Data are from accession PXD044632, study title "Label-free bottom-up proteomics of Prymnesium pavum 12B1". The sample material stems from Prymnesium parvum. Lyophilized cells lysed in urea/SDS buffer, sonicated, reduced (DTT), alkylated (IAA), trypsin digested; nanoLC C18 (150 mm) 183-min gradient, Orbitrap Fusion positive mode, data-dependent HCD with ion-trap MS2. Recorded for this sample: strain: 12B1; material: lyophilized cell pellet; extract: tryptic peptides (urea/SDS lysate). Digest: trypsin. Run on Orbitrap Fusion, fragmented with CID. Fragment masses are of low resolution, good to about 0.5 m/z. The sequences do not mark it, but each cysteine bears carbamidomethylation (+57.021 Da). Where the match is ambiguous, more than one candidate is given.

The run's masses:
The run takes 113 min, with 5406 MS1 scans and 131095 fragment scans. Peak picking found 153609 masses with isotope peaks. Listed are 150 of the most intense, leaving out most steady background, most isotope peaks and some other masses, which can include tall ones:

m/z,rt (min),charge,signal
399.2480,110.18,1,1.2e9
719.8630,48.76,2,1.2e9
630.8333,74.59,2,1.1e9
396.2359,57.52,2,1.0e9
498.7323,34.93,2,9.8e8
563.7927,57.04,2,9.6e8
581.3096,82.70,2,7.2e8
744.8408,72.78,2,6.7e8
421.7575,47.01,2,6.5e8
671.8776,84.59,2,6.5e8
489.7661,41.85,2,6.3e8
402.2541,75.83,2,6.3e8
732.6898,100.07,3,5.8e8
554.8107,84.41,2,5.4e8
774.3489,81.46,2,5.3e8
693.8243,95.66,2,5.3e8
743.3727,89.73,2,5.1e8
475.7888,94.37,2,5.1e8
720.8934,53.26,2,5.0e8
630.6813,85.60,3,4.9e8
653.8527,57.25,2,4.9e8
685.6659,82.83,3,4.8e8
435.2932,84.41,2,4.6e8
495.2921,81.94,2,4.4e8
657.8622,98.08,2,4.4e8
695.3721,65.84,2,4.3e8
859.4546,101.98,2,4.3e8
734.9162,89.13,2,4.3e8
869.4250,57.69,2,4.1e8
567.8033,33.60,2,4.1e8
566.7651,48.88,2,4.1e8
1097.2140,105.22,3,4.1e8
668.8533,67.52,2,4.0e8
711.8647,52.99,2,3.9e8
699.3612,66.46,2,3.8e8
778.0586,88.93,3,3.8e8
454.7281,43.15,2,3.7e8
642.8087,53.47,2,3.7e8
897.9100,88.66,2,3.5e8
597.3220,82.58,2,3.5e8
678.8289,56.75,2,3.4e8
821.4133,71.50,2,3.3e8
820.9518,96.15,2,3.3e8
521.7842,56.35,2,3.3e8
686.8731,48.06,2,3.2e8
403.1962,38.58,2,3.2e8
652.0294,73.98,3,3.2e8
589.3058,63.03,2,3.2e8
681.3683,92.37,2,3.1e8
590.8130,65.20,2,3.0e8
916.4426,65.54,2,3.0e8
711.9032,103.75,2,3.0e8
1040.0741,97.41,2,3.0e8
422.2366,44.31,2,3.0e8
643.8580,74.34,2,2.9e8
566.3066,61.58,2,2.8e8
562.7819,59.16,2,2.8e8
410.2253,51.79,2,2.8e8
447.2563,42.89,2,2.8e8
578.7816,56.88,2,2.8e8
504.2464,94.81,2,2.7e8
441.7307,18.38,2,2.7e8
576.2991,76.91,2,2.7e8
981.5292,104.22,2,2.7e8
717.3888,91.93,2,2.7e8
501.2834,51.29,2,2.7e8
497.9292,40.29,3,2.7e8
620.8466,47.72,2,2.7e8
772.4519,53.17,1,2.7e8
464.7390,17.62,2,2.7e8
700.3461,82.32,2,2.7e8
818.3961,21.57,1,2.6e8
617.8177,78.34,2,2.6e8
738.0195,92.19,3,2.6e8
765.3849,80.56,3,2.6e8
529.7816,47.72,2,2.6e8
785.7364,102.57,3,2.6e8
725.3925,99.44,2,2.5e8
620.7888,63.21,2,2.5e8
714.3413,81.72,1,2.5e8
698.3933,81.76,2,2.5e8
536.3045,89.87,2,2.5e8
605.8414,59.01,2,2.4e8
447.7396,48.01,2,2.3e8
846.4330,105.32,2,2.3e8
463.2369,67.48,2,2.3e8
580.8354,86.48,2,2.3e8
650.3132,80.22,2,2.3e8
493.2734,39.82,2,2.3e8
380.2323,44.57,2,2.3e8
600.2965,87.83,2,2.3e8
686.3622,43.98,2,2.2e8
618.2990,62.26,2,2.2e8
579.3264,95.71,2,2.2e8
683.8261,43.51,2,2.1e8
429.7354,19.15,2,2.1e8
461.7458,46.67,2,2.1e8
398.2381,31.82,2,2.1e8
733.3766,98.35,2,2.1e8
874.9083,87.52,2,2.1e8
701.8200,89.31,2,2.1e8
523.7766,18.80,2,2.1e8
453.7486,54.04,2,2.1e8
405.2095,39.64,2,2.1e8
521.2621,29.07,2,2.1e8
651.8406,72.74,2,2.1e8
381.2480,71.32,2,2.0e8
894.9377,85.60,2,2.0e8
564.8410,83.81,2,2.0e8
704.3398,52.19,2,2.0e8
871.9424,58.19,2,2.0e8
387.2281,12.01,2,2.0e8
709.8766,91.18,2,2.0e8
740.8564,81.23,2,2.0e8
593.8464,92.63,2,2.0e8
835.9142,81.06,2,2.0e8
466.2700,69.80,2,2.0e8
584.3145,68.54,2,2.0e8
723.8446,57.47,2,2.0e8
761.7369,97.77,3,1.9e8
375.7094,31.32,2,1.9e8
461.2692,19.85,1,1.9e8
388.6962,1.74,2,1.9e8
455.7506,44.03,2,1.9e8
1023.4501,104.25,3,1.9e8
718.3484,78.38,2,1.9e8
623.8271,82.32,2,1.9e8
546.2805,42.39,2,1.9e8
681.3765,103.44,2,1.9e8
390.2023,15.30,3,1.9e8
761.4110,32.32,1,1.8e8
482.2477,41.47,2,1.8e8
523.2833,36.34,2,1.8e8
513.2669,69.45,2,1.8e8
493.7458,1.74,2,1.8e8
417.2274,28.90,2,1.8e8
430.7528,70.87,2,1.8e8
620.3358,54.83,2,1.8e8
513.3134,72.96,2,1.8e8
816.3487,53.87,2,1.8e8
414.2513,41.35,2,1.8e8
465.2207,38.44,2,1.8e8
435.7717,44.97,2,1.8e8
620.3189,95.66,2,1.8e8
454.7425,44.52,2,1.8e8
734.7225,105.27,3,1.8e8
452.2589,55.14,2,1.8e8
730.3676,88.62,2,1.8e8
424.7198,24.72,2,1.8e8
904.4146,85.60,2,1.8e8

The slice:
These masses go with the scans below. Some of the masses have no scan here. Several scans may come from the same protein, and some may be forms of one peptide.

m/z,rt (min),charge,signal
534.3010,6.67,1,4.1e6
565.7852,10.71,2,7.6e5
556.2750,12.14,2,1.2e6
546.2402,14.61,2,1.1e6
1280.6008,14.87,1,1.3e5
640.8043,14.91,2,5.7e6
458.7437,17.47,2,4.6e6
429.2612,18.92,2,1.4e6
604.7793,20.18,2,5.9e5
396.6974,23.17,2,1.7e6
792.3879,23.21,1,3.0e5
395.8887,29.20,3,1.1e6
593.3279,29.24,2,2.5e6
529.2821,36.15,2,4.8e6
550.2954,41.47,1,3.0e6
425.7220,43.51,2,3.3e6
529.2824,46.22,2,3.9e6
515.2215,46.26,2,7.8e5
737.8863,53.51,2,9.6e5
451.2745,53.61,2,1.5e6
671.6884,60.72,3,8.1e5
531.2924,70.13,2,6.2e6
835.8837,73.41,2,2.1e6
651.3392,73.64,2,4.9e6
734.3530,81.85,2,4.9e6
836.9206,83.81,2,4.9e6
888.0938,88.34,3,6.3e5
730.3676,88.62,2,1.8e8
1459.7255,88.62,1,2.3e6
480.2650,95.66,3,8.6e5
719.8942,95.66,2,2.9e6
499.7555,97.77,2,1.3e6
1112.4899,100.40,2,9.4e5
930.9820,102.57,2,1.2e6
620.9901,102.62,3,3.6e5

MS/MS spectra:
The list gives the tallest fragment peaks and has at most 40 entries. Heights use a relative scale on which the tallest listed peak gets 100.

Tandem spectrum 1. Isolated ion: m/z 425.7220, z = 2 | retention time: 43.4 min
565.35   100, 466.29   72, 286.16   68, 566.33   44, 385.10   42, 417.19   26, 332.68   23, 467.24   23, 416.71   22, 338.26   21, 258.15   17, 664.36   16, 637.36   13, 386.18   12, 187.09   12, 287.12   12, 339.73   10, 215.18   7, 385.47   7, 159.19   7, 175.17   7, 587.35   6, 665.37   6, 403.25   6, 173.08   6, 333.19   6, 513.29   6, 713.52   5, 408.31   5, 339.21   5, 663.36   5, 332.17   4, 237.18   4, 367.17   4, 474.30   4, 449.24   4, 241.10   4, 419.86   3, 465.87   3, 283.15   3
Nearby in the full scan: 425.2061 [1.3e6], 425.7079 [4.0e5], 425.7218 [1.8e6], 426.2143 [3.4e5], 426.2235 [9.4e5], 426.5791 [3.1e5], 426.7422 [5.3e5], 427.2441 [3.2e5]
Fragment assignments:
y1 +R: 175.17
y2 +Y: 338.26
y3 +Q: 466.29
y4 +V: 565.35
y4++: 283.15
y5++ +L: 339.73
b2 +DG: 173.08
b3 +L: 286.16
b4 +V: 385.10
b5 +Q: 513.29
y3-NH3: 449.24
b4-H2O: 367.17
a3: 258.15
precursor-H2O++: 416.71
y3 isotope: 467.24
y4 isotope: 566.33
Top hit: DGLVQYR (99%)

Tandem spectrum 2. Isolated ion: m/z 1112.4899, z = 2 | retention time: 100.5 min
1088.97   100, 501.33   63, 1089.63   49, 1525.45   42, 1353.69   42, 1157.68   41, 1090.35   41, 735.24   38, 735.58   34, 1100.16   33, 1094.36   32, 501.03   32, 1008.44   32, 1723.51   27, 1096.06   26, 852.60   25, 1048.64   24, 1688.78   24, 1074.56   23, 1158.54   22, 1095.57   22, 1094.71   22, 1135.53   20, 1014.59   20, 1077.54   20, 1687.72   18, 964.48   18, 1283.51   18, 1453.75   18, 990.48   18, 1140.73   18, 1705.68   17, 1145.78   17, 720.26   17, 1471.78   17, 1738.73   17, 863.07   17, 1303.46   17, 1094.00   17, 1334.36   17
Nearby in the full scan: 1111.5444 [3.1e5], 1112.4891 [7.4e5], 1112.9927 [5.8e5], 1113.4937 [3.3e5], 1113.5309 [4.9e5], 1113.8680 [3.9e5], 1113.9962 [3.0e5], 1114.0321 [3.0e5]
Fragment assignments:
y5: 501.33
y7 +SF: 735.24
y9 +SW: 1008.44
y14: 1525.45
y15 +Y: 1688.78
b12: 1303.46
b15 +WSF: 1723.51
y9-H2O: 990.48
y10-H2O: 1077.54
b15-H2O: 1705.68
Top hit: LFSTSYGEDESSWSFPAASR (90%)

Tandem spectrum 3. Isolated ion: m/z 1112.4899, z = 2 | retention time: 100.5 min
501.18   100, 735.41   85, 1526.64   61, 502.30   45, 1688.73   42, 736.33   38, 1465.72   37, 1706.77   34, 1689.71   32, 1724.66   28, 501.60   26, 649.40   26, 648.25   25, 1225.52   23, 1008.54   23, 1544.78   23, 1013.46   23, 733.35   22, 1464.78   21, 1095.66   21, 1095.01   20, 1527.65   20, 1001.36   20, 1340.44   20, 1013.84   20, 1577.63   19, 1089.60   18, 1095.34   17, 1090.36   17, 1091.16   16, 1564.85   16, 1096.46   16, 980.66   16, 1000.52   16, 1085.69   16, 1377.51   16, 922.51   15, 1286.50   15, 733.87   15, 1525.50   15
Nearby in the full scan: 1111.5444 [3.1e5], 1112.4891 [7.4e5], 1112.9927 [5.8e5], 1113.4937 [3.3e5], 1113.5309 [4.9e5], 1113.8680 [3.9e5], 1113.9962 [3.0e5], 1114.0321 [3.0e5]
Same precursor as scan 2 and at about the same time. Shared peaks include that scan's y5, y7, y9, y14 and y15.
Fragment assignments:
y5: 501.18
y6 +F: 648.25
y7 +S: 735.41
y9 +SW: 1008.54
y10 +S: 1095.66
y14: 1525.50
y15 +Y: 1688.73
b9: 1000.52
y7 isotope: 736.33
y10 isotope: 1096.46
y15 isotope: 1689.71
Top hit: LFSTSYGEDESSWSFPAASR (90%)

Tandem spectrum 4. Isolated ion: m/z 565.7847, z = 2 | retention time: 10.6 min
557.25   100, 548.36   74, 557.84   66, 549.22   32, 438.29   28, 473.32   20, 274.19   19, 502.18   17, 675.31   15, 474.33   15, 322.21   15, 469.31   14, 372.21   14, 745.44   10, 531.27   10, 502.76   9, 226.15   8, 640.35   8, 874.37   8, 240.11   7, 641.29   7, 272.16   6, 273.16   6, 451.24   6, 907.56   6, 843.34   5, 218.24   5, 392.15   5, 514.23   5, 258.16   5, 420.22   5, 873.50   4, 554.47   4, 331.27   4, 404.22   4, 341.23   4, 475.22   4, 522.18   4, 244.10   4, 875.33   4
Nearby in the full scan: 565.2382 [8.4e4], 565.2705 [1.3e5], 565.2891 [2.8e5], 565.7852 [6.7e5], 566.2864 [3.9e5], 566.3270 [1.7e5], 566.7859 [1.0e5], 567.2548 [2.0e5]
Fragment assignments: none made
Top hit: no confident match

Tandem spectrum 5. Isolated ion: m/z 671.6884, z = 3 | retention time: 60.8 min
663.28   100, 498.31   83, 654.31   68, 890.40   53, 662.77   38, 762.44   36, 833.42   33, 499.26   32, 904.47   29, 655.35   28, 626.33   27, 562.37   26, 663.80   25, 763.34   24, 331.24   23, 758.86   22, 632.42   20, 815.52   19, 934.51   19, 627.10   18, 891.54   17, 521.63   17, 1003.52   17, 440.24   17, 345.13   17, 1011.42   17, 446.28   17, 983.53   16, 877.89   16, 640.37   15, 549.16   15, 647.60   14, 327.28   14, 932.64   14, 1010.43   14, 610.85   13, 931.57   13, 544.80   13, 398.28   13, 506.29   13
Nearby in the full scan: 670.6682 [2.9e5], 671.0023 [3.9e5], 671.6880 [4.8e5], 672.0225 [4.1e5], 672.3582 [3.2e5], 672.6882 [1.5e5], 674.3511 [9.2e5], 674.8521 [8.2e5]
Fragment assignments:
y3 +ALK: 331.24
y8: 762.44
y9 +Q: 890.40
y10 +L: 1003.52
y15++: 758.86
b6: 498.31
b11: 1010.43
b12++ +L: 562.37
b13++ +Q: 626.33
b6 isotope: 499.26
y9 isotope: 891.54
Top hit: KAGAAVPESQALQDSSAAALK (90%)

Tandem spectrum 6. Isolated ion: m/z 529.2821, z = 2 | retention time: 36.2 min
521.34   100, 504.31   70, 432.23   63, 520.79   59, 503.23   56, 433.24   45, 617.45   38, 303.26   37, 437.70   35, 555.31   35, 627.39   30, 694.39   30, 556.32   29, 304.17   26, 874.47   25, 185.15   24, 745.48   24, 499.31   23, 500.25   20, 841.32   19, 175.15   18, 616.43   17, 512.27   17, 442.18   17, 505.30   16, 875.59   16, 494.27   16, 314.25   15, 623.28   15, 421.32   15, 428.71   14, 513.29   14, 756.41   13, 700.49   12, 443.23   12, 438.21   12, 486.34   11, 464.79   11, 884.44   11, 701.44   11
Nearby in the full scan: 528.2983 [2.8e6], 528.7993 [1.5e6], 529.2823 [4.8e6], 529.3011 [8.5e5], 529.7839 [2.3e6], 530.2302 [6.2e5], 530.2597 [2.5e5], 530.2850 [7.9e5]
Fragment assignments:
y1 +R: 175.15
y2 +Q: 303.26
y3 +E: 432.23
y4 +A: 503.23
y5 +L: 616.43
y7++ +EQ: 437.70
b2 +LA: 185.15
b3 +E: 314.25
b4 +Q: 442.18
b5 +L: 555.31
Top hit: LAEQLAEQR (99%)

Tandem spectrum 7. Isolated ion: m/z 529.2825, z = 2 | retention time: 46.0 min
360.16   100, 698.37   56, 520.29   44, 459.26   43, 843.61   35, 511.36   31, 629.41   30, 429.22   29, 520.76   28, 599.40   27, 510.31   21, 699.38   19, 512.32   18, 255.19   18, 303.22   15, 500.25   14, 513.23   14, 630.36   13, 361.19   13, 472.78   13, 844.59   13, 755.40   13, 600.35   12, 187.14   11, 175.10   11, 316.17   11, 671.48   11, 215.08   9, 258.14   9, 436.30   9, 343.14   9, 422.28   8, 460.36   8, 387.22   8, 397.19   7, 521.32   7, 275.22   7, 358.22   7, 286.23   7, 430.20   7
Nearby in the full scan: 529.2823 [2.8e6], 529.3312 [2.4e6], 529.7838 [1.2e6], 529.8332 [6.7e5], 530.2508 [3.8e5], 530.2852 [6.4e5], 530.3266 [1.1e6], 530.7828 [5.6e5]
Fragment assignments:
y1 +R: 175.10
y2 +Q: 303.22
y3 +G: 360.16
y4 +V: 459.26
y6 +VA: 629.41
y8++ +EL: 436.30
b2 +AD: 187.14
b3 +E: 316.17
b4 +L: 429.22
b6 +VA: 599.40
b7 +V: 698.37
b8 +G: 755.40
y2-NH3: 286.23
y3-NH3: 343.14
b5-H2O: 510.31
a5: 500.25
precursor-H2O++: 520.29
y3 isotope: 361.19
b4 isotope: 430.20
y4 isotope: 460.36
b6 isotope: 600.35
y6 isotope: 630.36
b7 isotope: 699.38
Top hit: ADELVAVGQR (99%)

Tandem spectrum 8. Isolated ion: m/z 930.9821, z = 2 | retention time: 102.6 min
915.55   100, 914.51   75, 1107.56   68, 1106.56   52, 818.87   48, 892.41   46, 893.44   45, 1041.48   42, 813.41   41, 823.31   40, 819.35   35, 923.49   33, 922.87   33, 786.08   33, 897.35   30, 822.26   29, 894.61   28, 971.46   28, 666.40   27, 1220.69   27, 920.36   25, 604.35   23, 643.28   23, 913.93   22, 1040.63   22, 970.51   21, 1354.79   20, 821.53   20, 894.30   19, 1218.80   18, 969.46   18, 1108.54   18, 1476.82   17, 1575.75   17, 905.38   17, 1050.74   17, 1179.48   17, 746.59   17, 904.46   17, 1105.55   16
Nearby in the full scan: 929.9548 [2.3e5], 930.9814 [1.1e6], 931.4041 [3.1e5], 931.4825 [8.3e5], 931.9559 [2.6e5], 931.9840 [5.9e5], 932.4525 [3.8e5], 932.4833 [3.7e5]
Fragment assignments:
y7: 821.53
y8 +A: 892.41
y10 +NV: 1105.55
y11 +I: 1218.80
b5: 643.28
b8 +INV: 969.46
b9 +A: 1040.63
precursor-NH3++: 922.87
Top hit: IICQQINVASMESVLR (90%)

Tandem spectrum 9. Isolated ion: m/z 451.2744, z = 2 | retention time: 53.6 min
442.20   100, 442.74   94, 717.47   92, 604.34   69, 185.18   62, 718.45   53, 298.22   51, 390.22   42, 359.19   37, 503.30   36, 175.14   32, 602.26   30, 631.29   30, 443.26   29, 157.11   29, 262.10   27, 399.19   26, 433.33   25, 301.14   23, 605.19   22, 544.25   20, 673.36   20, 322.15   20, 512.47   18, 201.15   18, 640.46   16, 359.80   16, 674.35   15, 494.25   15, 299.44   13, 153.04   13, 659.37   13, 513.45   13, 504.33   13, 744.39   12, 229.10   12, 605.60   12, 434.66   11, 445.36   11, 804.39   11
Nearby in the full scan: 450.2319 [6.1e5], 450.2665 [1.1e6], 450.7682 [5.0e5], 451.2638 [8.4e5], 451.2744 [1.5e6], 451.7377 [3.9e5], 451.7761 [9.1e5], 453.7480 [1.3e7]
Fragment assignments:
y1 +R: 175.14
y2 +S: 262.10
y3 +Q: 390.22
y4 +I: 503.30
y5 +T: 604.34
y6 +L: 717.47
y6++: 359.19
b2 +AL: 185.18
b3 +L: 298.22
b4 +T: 399.19
b5 +I: 512.47
b6 +Q: 640.46
b5-H2O: 494.25
a2 or y1-H2O: 157.11
precursor-H2O++: 442.20
y4 isotope: 504.33
y5 isotope: 605.19
y6 isotope: 718.45
Top hit: ALLTIQSR (99%)

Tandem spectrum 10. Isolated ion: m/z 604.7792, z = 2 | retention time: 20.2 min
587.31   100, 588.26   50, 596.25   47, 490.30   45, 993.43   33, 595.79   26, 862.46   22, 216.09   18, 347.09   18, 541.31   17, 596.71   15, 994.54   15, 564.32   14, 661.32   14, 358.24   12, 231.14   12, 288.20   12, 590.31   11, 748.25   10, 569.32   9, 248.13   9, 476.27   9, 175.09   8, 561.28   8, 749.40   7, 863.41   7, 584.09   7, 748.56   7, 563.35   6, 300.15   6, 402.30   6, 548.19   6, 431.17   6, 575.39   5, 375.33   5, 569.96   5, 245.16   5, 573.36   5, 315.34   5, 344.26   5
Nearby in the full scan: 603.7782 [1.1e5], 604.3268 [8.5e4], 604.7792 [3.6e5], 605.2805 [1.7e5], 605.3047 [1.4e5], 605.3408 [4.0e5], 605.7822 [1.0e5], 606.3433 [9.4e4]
Fragment assignments:
y2 +TK: 248.13
y4 +EV: 476.27
y5 +N: 590.31
y6 +A: 661.32
y7 +S: 748.25
y8 +N: 862.46
y9 +M: 993.43
b2 +TN: 216.09
b3 +M: 347.09
b5 +NS: 548.19
y2-NH3: 231.14
y5-NH3: 573.36
precursor-H2O++: 595.79
y8 isotope: 863.41
y9 isotope: 994.54
Top hit: TNMNSANEVTK (99%)

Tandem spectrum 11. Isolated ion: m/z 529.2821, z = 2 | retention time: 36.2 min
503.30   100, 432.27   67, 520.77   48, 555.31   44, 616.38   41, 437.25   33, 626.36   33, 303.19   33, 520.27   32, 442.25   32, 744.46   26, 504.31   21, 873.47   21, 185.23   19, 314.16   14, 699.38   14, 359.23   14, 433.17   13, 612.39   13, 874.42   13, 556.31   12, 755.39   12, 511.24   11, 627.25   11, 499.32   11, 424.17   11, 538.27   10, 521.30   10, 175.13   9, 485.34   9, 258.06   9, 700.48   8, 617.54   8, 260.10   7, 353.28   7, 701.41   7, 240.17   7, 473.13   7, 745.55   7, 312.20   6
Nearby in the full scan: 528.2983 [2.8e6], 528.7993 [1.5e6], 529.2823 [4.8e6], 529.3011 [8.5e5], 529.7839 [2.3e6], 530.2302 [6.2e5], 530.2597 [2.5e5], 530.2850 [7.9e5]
Same precursor as scan 6 and at about the same time. Shared peaks include that scan's b4, b5, y1, y2, y3, y4, y5 and y7++.
Fragment assignments:
y1 +R: 175.13
y2 +Q: 303.19
y3 +E: 432.27
y4 +A: 503.30
y5 +L: 616.38
y6 +Q: 744.46
y7 +E: 873.47
y7++: 437.25
b2 +LA: 185.23
b3 +E: 314.16
b4 +Q: 442.25
b5 +L: 555.31
b6 +A: 626.36
b7 +E: 755.39
y4-H2O: 485.34
b4-H2O: 424.17
b5-NH3: 538.27
precursor-H2O++: 520.77
y3 isotope: 433.17
y4 isotope: 504.31
b5 isotope: 556.31
y5 isotope: 617.54
b6 isotope: 627.25
y6 isotope: 745.55
y7 isotope: 874.42
Top hit: LAEQLAEQR (99%)

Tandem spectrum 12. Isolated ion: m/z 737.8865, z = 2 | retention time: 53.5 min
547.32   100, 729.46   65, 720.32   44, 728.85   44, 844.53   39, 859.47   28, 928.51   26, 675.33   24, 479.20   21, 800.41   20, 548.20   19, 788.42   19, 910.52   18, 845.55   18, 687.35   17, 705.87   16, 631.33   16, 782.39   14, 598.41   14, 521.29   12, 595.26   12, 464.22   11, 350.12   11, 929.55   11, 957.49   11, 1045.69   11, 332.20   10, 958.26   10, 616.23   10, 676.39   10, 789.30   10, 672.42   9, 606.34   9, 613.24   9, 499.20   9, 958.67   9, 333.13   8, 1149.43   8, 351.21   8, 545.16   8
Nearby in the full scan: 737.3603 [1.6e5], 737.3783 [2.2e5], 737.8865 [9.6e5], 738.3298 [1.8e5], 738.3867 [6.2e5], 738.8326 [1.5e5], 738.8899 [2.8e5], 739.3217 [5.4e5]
Fragment assignments:
y5: 545.16
y7 +AA: 687.35
b8: 788.42
y10-H2O: 928.51
b6-H2O or y6-H2O: 598.41
b6 or y6: 616.23
y9 or b9: 859.47
precursor-H2O++: 728.85
b8 isotope: 789.30
y10-H2O isotope: 929.55
Top hit: LAQSESTAAADALVK (55%)

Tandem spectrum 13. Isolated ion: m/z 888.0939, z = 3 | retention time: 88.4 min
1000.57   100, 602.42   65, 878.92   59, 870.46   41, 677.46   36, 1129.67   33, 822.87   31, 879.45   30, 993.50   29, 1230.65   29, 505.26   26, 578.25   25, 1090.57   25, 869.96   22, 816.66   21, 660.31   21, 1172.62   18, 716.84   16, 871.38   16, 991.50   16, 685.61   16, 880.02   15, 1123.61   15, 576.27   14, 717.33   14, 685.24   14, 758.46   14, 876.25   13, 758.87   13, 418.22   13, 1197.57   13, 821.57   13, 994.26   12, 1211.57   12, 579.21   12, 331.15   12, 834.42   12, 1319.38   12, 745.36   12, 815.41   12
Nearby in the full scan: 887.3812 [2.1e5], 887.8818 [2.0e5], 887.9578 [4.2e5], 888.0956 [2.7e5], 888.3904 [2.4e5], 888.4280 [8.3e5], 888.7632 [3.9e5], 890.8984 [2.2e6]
Fragment assignments:
y3 +NER: 418.22
y4 +S: 505.26
y5 +A: 576.27
y6 +T: 677.46
y9 +PLL: 1000.57
y10 +E: 1129.67
y11 +T: 1230.65
b15++: 716.84
b20++: 993.50
b16-H2O++: 758.46
b17-H2O++: 822.87
b14++ or y6-NH3: 660.31
Top hit: TAETTTNTNDGAAALTEPLLTASNER (90%)

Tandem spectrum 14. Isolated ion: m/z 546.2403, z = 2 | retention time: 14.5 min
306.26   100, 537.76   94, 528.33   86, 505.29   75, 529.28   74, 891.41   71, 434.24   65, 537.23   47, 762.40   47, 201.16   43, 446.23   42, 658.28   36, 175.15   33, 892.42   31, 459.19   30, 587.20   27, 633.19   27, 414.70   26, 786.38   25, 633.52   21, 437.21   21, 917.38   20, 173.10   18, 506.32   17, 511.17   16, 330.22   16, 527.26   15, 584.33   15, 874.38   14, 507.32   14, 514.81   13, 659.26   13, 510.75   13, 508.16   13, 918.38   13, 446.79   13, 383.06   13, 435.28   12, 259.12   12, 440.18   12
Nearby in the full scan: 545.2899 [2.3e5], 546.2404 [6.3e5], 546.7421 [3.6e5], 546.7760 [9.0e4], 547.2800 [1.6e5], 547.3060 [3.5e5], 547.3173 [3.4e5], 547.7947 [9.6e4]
Fragment assignments:
y1 +R: 175.15
y2 +M: 306.26
y3 +Q: 434.24
y4 +A: 505.29
y6 +EQ: 762.40
y7 +E: 891.41
y7++: 446.23
y8++ +E: 510.75
b2 +AE: 201.16
b3 +E: 330.22
b4 +E: 459.19
b5 +Q: 587.20
b6 +A: 658.28
b7 +Q: 786.38
b8 +M: 917.38
y7-NH3: 874.38
a2: 173.10
precursor-H2O++: 537.23
y3 isotope: 435.28
y4 isotope: 506.32
b6 isotope: 659.26
y7 isotope: 892.42
b8 isotope: 918.38
Top hit: AEEEQAQMR (99%)

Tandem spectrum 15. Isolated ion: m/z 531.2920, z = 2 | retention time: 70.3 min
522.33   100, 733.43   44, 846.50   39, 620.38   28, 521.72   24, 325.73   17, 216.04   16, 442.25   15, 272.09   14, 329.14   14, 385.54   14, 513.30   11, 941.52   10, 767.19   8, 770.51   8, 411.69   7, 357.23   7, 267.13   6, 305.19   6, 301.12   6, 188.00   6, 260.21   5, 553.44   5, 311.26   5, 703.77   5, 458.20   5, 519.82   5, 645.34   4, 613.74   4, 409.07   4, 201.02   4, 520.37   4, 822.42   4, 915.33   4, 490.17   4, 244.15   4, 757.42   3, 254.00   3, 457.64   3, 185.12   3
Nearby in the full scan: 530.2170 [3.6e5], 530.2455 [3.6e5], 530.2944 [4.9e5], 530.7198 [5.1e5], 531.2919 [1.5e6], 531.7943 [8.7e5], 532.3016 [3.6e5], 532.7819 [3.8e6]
Fragment assignments:
y3 +SAK: 305.19
y5++ +DI: 267.13
y6 +S: 620.38
y7 +L: 733.43
y8 +L: 846.50
b2 +NT: 216.04
b3 +L: 329.14
b4 +L: 442.25
b7 +SDI: 757.42
b3-H2O: 311.26
a3: 301.12
precursor-H2O++: 522.33
Top hit: NTLLSDISAK (99%)

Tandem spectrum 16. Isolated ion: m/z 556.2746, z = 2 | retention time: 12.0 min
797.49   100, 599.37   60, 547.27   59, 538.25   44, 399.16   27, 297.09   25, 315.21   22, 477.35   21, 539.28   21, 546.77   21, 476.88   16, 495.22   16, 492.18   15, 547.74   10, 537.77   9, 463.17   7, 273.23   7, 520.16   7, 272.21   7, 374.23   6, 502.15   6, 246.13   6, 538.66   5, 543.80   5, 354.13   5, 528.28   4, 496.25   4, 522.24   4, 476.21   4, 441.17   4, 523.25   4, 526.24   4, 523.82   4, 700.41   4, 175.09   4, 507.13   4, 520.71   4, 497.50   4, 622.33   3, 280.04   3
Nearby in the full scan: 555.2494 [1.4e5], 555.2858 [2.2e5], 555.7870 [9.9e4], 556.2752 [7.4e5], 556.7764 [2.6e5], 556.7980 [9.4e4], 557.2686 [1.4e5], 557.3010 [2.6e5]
Fragment assignments:
y1 +R: 175.09
y2 +A: 246.13
y3 +Q: 374.23
y5 +PQ: 599.37
y6 +T: 700.41
y7 +P: 797.49
y7++: 399.16
y9++ +GQ: 492.18
b3 +EGQ: 315.21
b3-H2O: 297.09
b5-H2O: 495.22
precursor-H2O++: 547.27
Top hit: EGQPTPQQAR (99%)

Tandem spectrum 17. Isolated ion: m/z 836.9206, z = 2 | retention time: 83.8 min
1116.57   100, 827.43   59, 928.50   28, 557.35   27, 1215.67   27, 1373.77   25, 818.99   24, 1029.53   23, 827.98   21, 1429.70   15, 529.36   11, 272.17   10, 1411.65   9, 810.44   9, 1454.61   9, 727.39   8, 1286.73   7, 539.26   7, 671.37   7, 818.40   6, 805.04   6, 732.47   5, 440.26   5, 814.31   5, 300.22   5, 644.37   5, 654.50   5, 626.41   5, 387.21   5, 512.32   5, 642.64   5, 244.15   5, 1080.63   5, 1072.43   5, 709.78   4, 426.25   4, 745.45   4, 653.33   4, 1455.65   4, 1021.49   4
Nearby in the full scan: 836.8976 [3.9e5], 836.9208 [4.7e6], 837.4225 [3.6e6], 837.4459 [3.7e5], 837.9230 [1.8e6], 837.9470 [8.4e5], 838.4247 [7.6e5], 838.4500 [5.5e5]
Fragment assignments:
y2 +PK: 244.15
y7: 827.43
y8 +T: 928.50
y9 +T: 1029.53
y10 +S: 1116.57
y11 +V: 1215.67
y12 +A: 1286.73
y13 +S: 1373.77
b2 +WL: 300.22
b3 +S: 387.21
b5 +AV: 557.35
b6 +S: 644.37
b7 +T: 745.45
b13: 1429.70
y7-NH3: 810.44
b4-H2O: 440.26
b5-H2O: 539.26
b6-H2O: 626.41
b7-H2O: 727.39
b13-H2O: 1411.65
a2: 272.17
a5: 529.36
a8: 818.40
precursor-H2O++: 827.98
Top hit: WLSAVSTTPDEEIPK (99%)

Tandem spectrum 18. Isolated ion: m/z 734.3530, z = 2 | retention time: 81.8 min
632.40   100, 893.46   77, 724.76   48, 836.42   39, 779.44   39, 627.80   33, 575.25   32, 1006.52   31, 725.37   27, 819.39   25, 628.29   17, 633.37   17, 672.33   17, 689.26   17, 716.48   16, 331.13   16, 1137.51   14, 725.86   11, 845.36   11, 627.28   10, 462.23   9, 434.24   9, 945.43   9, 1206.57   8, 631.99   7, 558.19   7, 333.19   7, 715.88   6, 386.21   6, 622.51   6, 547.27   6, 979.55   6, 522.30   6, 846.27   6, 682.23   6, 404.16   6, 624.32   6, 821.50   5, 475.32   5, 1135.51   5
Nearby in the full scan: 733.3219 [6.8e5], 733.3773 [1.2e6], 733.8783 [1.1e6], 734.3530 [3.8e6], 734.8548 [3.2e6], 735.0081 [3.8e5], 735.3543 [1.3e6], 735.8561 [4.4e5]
Fragment assignments:
y3 +ASR: 333.19
y4 +T: 434.24
y6 +PT: 632.40
y7 +F: 779.44
y8 +N: 893.46
y9 +L: 1006.52
y10 +M: 1137.51
b3 +MAQ: 331.13
b4 +M: 462.23
b5 +L: 575.25
b6 +N: 689.26
b7 +F: 836.42
b10 +PTT: 1135.51
b11 +A: 1206.57
y11-H2O++: 624.32
b5-NH3: 558.19
b6-NH3: 672.33
b7-NH3: 819.39
a5: 547.27
precursor-H2O++: 725.37
y6 isotope: 633.37
Top hit: MAQMLNFPTTASR (99%)

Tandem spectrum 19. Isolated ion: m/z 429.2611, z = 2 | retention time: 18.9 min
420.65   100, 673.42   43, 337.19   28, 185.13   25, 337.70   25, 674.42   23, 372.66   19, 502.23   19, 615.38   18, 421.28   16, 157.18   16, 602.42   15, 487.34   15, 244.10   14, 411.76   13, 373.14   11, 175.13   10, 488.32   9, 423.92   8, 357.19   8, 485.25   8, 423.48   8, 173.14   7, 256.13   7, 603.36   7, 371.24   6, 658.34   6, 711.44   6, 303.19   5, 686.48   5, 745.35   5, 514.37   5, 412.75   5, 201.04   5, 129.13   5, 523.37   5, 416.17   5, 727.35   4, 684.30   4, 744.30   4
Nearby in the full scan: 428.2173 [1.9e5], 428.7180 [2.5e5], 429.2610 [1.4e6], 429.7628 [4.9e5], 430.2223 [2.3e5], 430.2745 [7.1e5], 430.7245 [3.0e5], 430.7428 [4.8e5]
Fragment assignments:
y1 +R: 175.13
y2 +K: 303.19
y3 +I: 416.17
y4 +A: 487.34
y4++: 244.10
y5 +D: 602.42
y6 +A: 673.42
y6++: 337.19
y7++ +A: 372.66
b2 +LA: 185.13
b3 +A: 256.13
b4 +D: 371.24
y7-NH3: 727.35
a2: 157.18
precursor-H2O++: 420.65
y5 isotope: 603.36
y6 isotope: 674.42
Top hit: LAADAIKR (99%)

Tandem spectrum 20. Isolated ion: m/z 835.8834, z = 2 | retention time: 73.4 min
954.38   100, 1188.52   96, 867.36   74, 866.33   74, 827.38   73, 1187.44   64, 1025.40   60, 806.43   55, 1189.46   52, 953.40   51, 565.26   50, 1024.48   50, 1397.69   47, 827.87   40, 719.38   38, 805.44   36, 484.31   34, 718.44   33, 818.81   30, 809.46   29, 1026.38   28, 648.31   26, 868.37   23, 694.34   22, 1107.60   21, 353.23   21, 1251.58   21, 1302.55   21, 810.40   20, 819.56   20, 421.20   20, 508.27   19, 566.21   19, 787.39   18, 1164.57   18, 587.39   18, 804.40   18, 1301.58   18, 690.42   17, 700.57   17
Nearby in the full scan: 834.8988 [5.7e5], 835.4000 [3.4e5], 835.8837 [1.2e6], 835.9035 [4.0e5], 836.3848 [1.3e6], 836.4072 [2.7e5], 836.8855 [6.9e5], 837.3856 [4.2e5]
Fragment assignments:
y3 +NCK: 421.20
y4 +S: 508.27
y5 +G: 565.26
y6 +E: 694.34
y7 +D: 809.46
y8 +G: 866.33
y9 +S: 953.40
y10 +A: 1024.48
y11 +Y: 1187.44
b5: 484.31
b7 +YA: 718.44
b8 +S: 805.44
b4-H2O: 353.23
b7-H2O: 700.57
b8-H2O: 787.39
a7: 690.42
precursor-H2O++: 827.38
precursor-NH3++: 827.87
y5 isotope: 566.21
Top hit: GISLLYASGDEGSNCK (99%)

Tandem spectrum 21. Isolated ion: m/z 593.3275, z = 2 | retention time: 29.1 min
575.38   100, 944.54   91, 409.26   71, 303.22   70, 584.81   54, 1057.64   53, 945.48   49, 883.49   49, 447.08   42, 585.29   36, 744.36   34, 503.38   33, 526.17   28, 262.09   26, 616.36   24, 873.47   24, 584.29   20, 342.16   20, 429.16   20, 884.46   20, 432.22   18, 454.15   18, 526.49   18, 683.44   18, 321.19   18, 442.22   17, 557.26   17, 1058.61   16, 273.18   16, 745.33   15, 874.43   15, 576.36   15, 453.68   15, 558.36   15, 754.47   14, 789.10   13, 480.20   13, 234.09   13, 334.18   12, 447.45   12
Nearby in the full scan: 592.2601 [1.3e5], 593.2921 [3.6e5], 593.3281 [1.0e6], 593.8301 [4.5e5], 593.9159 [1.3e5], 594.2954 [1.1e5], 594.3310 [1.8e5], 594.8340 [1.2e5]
Relative to scan 6, the neutral mass is about 128.09 Da heavier. Recurring here: scan 6's y2, y3, y4 and y5. Shifted by that mass: scan 6's b3 to 442.22 (b4 here), b5 to 683.44 (b6 here).
Fragment assignments:
y2 +QR: 303.22
y3 +E: 432.22
y4 +A: 503.38
y5 +L: 616.36
y6 +Q: 744.36
y7 +E: 873.47
y8 +A: 944.54
y9 +L: 1057.64
b4: 442.22
b6 +QL: 683.44
b7 +A: 754.47
b8 +E: 883.49
precursor-H2O++: 584.81
precursor-NH3++: 585.29
y6 isotope: 745.33
y7 isotope: 874.43
b8 isotope: 884.46
y8 isotope: 945.48
y9 isotope: 1058.61
Top hit: KLAEQLAEQR (99%)

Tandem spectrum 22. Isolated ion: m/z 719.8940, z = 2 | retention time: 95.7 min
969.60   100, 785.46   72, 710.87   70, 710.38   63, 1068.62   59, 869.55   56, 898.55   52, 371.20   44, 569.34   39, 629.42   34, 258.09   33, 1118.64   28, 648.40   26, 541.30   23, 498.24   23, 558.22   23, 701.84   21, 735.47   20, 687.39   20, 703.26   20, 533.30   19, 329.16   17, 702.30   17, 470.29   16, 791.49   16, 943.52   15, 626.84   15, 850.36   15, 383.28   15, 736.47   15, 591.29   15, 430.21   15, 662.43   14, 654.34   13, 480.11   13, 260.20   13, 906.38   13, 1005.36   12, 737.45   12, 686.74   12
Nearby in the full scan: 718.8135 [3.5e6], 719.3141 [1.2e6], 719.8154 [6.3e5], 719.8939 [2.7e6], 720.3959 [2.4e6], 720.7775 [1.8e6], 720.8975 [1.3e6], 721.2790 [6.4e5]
Fragment assignments:
y5: 533.30
y6 +D: 648.40
y7 +H: 785.46
y8 +L: 898.55
y9 +A: 969.60
y10 +V: 1068.62
y11++ +L: 591.29
y12++ +A: 626.84
y13++ +A: 662.43
b3 +DAA: 258.09
b4 +L: 371.20
b5 +V: 470.29
b6 +A: 541.30
b7 +L: 654.34
b8 +H: 791.49
b9 +D: 906.38
b11 +VL: 1118.64
precursor-H2O++: 710.87
Top hit: DAALVALHDVLSSK (99%)

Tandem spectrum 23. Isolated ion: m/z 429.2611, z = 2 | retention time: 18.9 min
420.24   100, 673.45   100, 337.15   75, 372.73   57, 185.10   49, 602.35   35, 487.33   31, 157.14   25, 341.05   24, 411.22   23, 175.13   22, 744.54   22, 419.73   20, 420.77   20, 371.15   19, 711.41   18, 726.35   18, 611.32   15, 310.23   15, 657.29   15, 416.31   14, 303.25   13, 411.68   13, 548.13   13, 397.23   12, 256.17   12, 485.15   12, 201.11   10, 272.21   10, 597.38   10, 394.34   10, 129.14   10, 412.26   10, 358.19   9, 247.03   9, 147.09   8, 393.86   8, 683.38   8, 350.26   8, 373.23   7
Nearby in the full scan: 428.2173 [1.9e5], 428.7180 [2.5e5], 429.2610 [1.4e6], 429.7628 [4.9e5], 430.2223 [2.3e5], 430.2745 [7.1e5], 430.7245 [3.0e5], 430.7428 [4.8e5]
Same precursor as scan 19 and at about the same time. Recurring here: scan 19's y1, y2, y3, y4, y5, y6, y6++ and y7++.
Fragment assignments:
y1 +R: 175.13
y2 +K: 303.25
y3 +I: 416.31
y4 +A: 487.33
y5 +D: 602.35
y6 +A: 673.45
y6++: 337.15
y7 +A: 744.54
y7++: 372.73
b2 +LA: 185.10
b3 +A: 256.17
b4 +D: 371.15
b7 +AIK: 683.38
a2 or y1-H2O: 157.14
precursor-H2O++: 420.24
Top hit: LAADAIKR (99%)

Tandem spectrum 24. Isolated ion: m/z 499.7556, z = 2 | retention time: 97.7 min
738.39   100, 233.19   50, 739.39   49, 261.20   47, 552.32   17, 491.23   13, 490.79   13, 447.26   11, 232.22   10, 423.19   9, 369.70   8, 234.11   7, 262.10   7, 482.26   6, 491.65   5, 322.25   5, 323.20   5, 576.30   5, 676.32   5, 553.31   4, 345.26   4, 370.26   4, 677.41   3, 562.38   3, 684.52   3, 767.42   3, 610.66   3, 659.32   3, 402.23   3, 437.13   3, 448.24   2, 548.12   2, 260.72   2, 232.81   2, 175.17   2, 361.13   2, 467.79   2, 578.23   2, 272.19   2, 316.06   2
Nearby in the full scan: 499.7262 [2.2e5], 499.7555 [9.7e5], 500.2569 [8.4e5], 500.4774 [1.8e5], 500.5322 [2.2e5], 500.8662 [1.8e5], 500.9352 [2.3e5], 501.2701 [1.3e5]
Fragment assignments:
y1 +R: 175.17
y2 +F: 322.25
y3 +T: 423.19
y4 +E: 552.32
y5 +W: 738.39
y5++: 369.70
b2 +FL: 261.20
b3 +W: 447.26
b4 +E: 576.30
b5-H2O: 659.32
a2: 233.19
precursor-H2O++: 490.79
b3 isotope: 448.24
y4 isotope: 553.31
y5 isotope: 739.39
Top hit: FLWETFR (99%)

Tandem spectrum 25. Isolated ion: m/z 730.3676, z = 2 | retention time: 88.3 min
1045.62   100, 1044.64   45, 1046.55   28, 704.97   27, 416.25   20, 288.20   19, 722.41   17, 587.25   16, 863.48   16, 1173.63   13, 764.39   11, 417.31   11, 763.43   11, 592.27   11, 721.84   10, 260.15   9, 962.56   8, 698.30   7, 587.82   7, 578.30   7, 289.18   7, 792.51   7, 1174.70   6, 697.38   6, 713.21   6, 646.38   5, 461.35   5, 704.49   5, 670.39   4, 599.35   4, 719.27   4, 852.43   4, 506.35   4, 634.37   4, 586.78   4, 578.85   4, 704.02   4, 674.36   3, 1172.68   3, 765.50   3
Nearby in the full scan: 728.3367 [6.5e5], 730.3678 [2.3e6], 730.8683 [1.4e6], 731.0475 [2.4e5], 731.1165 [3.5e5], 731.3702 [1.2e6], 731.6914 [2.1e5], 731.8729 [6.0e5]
Fragment assignments:
y4: 506.35
y5 +Q: 634.37
y6 +E: 763.43
y9 +PAI: 1044.64
y10 +Q: 1172.68
y10++: 587.25
b2 +TW: 288.20
b3 +Q: 416.25
b6 +PAI: 697.38
a2: 260.15
Top hit: TWQPAIEQVMTR (90%)

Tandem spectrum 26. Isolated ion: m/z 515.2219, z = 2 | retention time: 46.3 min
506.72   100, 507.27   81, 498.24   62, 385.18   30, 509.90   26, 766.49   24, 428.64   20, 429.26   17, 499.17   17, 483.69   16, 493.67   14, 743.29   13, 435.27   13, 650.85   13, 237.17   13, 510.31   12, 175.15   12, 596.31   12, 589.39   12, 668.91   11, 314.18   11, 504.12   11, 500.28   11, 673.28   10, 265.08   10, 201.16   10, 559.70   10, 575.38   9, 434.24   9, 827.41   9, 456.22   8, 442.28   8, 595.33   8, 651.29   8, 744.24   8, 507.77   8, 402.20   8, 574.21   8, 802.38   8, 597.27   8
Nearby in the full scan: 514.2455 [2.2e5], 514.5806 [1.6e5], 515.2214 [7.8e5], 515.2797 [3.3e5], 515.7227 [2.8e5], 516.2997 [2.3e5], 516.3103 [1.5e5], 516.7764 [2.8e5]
Fragment assignments: none made
Top hit: unassigned

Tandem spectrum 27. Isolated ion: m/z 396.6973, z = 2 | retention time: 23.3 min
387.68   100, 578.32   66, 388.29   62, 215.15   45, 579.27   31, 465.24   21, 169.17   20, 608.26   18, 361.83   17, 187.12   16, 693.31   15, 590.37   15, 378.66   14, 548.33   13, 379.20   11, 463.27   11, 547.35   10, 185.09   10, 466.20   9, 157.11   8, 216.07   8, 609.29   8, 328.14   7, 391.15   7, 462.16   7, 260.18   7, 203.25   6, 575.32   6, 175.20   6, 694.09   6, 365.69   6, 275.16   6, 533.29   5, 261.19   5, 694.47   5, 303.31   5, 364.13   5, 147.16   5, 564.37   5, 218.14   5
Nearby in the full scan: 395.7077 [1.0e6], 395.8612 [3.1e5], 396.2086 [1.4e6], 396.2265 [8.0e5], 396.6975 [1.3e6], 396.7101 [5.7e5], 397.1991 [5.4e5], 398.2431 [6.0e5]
Fragment assignments:
y1 +K: 147.16
y3 +CG: 364.13
y4 +T: 465.24
y5 +L: 578.32
y6 +D: 693.31
b2 +VD: 215.15
b3 +L: 328.14
a2 or y2-NH3: 187.12
precursor-H2O++: 387.68
y5 isotope: 579.27
Top hit: VDLTCGK (99%)

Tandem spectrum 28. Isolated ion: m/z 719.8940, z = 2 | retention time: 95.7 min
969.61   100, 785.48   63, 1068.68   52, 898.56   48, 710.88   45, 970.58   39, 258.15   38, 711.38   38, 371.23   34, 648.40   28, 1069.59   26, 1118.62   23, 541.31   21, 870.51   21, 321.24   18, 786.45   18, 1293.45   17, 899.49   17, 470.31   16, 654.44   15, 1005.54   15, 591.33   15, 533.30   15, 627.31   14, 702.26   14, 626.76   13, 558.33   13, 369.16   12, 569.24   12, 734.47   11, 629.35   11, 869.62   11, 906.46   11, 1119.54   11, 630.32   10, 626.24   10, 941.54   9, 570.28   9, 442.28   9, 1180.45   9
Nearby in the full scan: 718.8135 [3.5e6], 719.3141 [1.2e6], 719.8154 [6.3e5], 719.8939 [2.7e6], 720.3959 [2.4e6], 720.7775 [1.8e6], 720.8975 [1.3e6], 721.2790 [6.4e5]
The same precursor as scan 22 and at about the same time. Recurring here: that scan's b11, y5, y6, y7, y8, y9, y10 and y11++.
Fragment assignments:
y3 +SSK: 321.24
y5 +VL: 533.30
y6 +D: 648.40
y7 +H: 785.48
y8 +L: 898.56
y9 +A: 969.61
y10 +V: 1068.68
y11++ +L: 591.33
b3 +DAA: 258.15
b4 +L: 371.23
b5 +V: 470.31
b6 +A: 541.31
b7 +L: 654.44
b9 +HD: 906.46
b10 +V: 1005.54
b11 +L: 1118.62
a5: 442.28
precursor-H2O++: 710.88
y7 isotope: 786.45
y8 isotope: 899.49
y9 isotope: 970.58
y10 isotope: 1069.59
b11 isotope: 1119.54
Top hit: DAALVALHDVLSSK (99%)

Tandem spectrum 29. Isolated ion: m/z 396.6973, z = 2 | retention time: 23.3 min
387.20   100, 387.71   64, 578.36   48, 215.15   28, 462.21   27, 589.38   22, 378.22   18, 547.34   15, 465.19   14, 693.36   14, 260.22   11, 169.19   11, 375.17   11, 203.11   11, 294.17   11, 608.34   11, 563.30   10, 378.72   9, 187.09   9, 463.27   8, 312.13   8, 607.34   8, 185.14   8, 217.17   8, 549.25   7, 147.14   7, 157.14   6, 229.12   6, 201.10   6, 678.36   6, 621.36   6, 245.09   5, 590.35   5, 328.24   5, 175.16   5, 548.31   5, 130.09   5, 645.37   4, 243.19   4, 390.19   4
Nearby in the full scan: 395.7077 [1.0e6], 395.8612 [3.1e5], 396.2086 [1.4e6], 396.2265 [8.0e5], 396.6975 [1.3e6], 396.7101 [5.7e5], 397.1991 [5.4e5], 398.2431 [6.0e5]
The same precursor as scan 27 and at about the same time. Recurring here: that scan's b2, b3, y1, y4, y5 and y6.
Fragment assignments:
y1 +K: 147.14
y4 +TCG: 465.19
y5 +L: 578.36
y6 +D: 693.36
b2 +VD: 215.15
b3 +L: 328.24
b5 +TC: 589.38
y1-NH3: 130.09
a2 or y2-NH3: 187.09
precursor-H2O++: 387.20
b5 isotope: 590.35
Top hit: VDLTCGK (98%)

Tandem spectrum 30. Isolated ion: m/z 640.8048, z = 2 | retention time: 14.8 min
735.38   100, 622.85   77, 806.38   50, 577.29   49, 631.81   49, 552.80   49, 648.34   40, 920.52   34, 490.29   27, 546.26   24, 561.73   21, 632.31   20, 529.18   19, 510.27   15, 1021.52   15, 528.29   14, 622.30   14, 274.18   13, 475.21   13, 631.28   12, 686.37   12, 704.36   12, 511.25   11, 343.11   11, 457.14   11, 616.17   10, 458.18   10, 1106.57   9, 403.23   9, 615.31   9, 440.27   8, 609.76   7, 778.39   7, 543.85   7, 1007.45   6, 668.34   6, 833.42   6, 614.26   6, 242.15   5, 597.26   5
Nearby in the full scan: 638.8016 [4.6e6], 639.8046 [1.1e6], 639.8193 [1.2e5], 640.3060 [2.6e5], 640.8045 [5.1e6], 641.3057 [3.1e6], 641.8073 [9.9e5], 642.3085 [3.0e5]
Fragment assignments:
y2 +VR: 274.18
y3 +E: 403.23
y4 +S: 490.29
y5 +S: 577.29
y6 +A: 648.34
y7 +S: 735.38
y8 +A: 806.38
y9 +N: 920.52
y10 +T: 1021.52
y11++ +T: 561.73
b5: 475.21
b6 +A: 546.26
b8 +SA: 704.36
b11 +SSE: 1007.45
b12 +V: 1106.57
y6-NH3: 631.28
y11-H2O++: 552.80
b3-H2O: 242.15
b4-H2O: 343.11
b5-H2O: 457.14
b6-H2O: 528.29
b6-NH3: 529.18
b7-H2O: 615.31
b7-NH3: 616.17
b8-H2O: 686.37
precursor-H2O++: 631.81
Top hit: ASTTNASASSEVR (99%)

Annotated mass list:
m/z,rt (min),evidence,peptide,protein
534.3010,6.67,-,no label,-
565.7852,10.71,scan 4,no label,-
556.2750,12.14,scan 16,EGQPTPQQAR,Uncharacterized protein (A0AB34J4Z0)
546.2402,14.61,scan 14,AEEEQAQMR,Eukaryotic translation initiation factor 3 subunit A (A0AB34JZA6)
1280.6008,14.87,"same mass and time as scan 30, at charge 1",ASTTNASASSEVR,Eukaryotic translation initiation factor 3 subunit A (A0AB34JZA6)
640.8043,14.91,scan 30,ASTTNASASSEVR,Eukaryotic translation initiation factor 3 subunit A (A0AB34JZA6)
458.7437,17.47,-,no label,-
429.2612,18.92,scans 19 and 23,LAADAIKR,Eukaryotic translation initiation factor 3 subunit A (A0AB34JZA6)
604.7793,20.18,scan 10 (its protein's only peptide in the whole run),TNMNSANEVTK,Uncharacterized protein (A0AB34IFQ1) (rests on one peptide)
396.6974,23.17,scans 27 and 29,VDLTCGK,Peptidase S53 domain-containing protein (A0AB34JMS3)
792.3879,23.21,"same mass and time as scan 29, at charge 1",VDLTCGK,Peptidase S53 domain-containing protein (A0AB34JMS3)
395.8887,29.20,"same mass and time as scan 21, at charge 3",KLAEQLAEQR,Eukaryotic translation initiation factor 3 subunit A (A0AB34JZA6)
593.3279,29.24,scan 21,KLAEQLAEQR,Eukaryotic translation initiation factor 3 subunit A (A0AB34JZA6)
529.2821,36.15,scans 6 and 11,LAEQLAEQR,Eukaryotic translation initiation factor 3 subunit A (A0AB34JZA6)
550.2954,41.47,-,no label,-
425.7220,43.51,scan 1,DGLVQYR,Eukaryotic translation initiation factor 3 subunit A (A0AB34JZA6)
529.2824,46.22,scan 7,ADELVAVGQR,Eukaryotic translation initiation factor 3 subunit A (A0AB34JZA6)
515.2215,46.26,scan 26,no label,-
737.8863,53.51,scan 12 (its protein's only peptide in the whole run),LAQSESTAAADALVK (uncertain),"EF-hand domain-containing protein (A0AB34KE78), if the peptide is right (rests on one peptide)"
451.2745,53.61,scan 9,ALLTIQSR,Uncharacterized protein (A0AB34J4Z0)
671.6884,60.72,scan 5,KAGAAVPESQALQDSSAAALK,Uncharacterized protein (A0AB34J4Z0)
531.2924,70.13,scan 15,NTLLSDISAK,Eukaryotic translation initiation factor 3 subunit A (A0AB34JZA6)
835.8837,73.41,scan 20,GISLLYASGDEGSNCK,Peptidase S53 domain-containing protein (A0AB34JMS3)
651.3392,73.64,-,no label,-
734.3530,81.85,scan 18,MAQMLNFPTTASR,Eukaryotic translation initiation factor 3 subunit A (A0AB34JZA6)
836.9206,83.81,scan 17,WLSAVSTTPDEEIPK,Peptidase S53 domain-containing protein (A0AB34JMS3)
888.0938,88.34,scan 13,TAETTTNTNDGAAALTEPLLTASNER,Uncharacterized protein (A0AB34J4Z0)
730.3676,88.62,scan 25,TWQPAIEQVMTR,Eukaryotic translation initiation factor 3 subunit A (A0AB34JZA6)
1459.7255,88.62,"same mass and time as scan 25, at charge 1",TWQPAIEQVMTR,Eukaryotic translation initiation factor 3 subunit A (A0AB34JZA6)
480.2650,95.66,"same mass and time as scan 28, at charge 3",DAALVALHDVLSSK,Eukaryotic translation initiation factor 3 subunit A (A0AB34JZA6)
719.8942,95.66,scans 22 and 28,DAALVALHDVLSSK,Eukaryotic translation initiation factor 3 subunit A (A0AB34JZA6)
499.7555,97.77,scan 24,FLWETFR,Eukaryotic translation initiation factor 3 subunit A (A0AB34JZA6)
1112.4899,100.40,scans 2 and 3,LFSTSYGEDESSWSFPAASR,Peptidase S53 domain-containing protein (A0AB34JMS3)
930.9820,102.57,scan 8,IICQQINVASMESVLR,Eukaryotic translation initiation factor 3 subunit A (A0AB34JZA6)
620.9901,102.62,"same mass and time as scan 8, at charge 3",IICQQINVASMESVLR,Eukaryotic translation initiation factor 3 subunit A (A0AB34JZA6)

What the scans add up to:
- Scans 1, 6, 7, 8, 11, 14, 15, 18, 19, 21, 22, 23, 24, 25, 28 and 30: 13 peptides of Eukaryotic translation initiation factor 3 subunit A (AB1Y20_015703, A0AB34JZA6). These scans cover residues 14-37, 41-52, 68-90, 159-165, 360-382, 496-508, 600-607 and 617-635 of its 1132 residues.
- Scans 2, 3, 17, 20, 27 and 29: 4 peptides of Peptidase S53 domain-containing protein (AB1Y20_018195, A0AB34JMS3). These scans cover residues 249-255, 310-344 and 356-371 of its 559 residues.
- Scans 5, 9, 13 and 16: 4 peptides of Uncharacterized protein (AB1Y20_005003, A0AB34J4Z0). These scans cover residues 380-400, 439-456 and 832-857 of its 931 residues.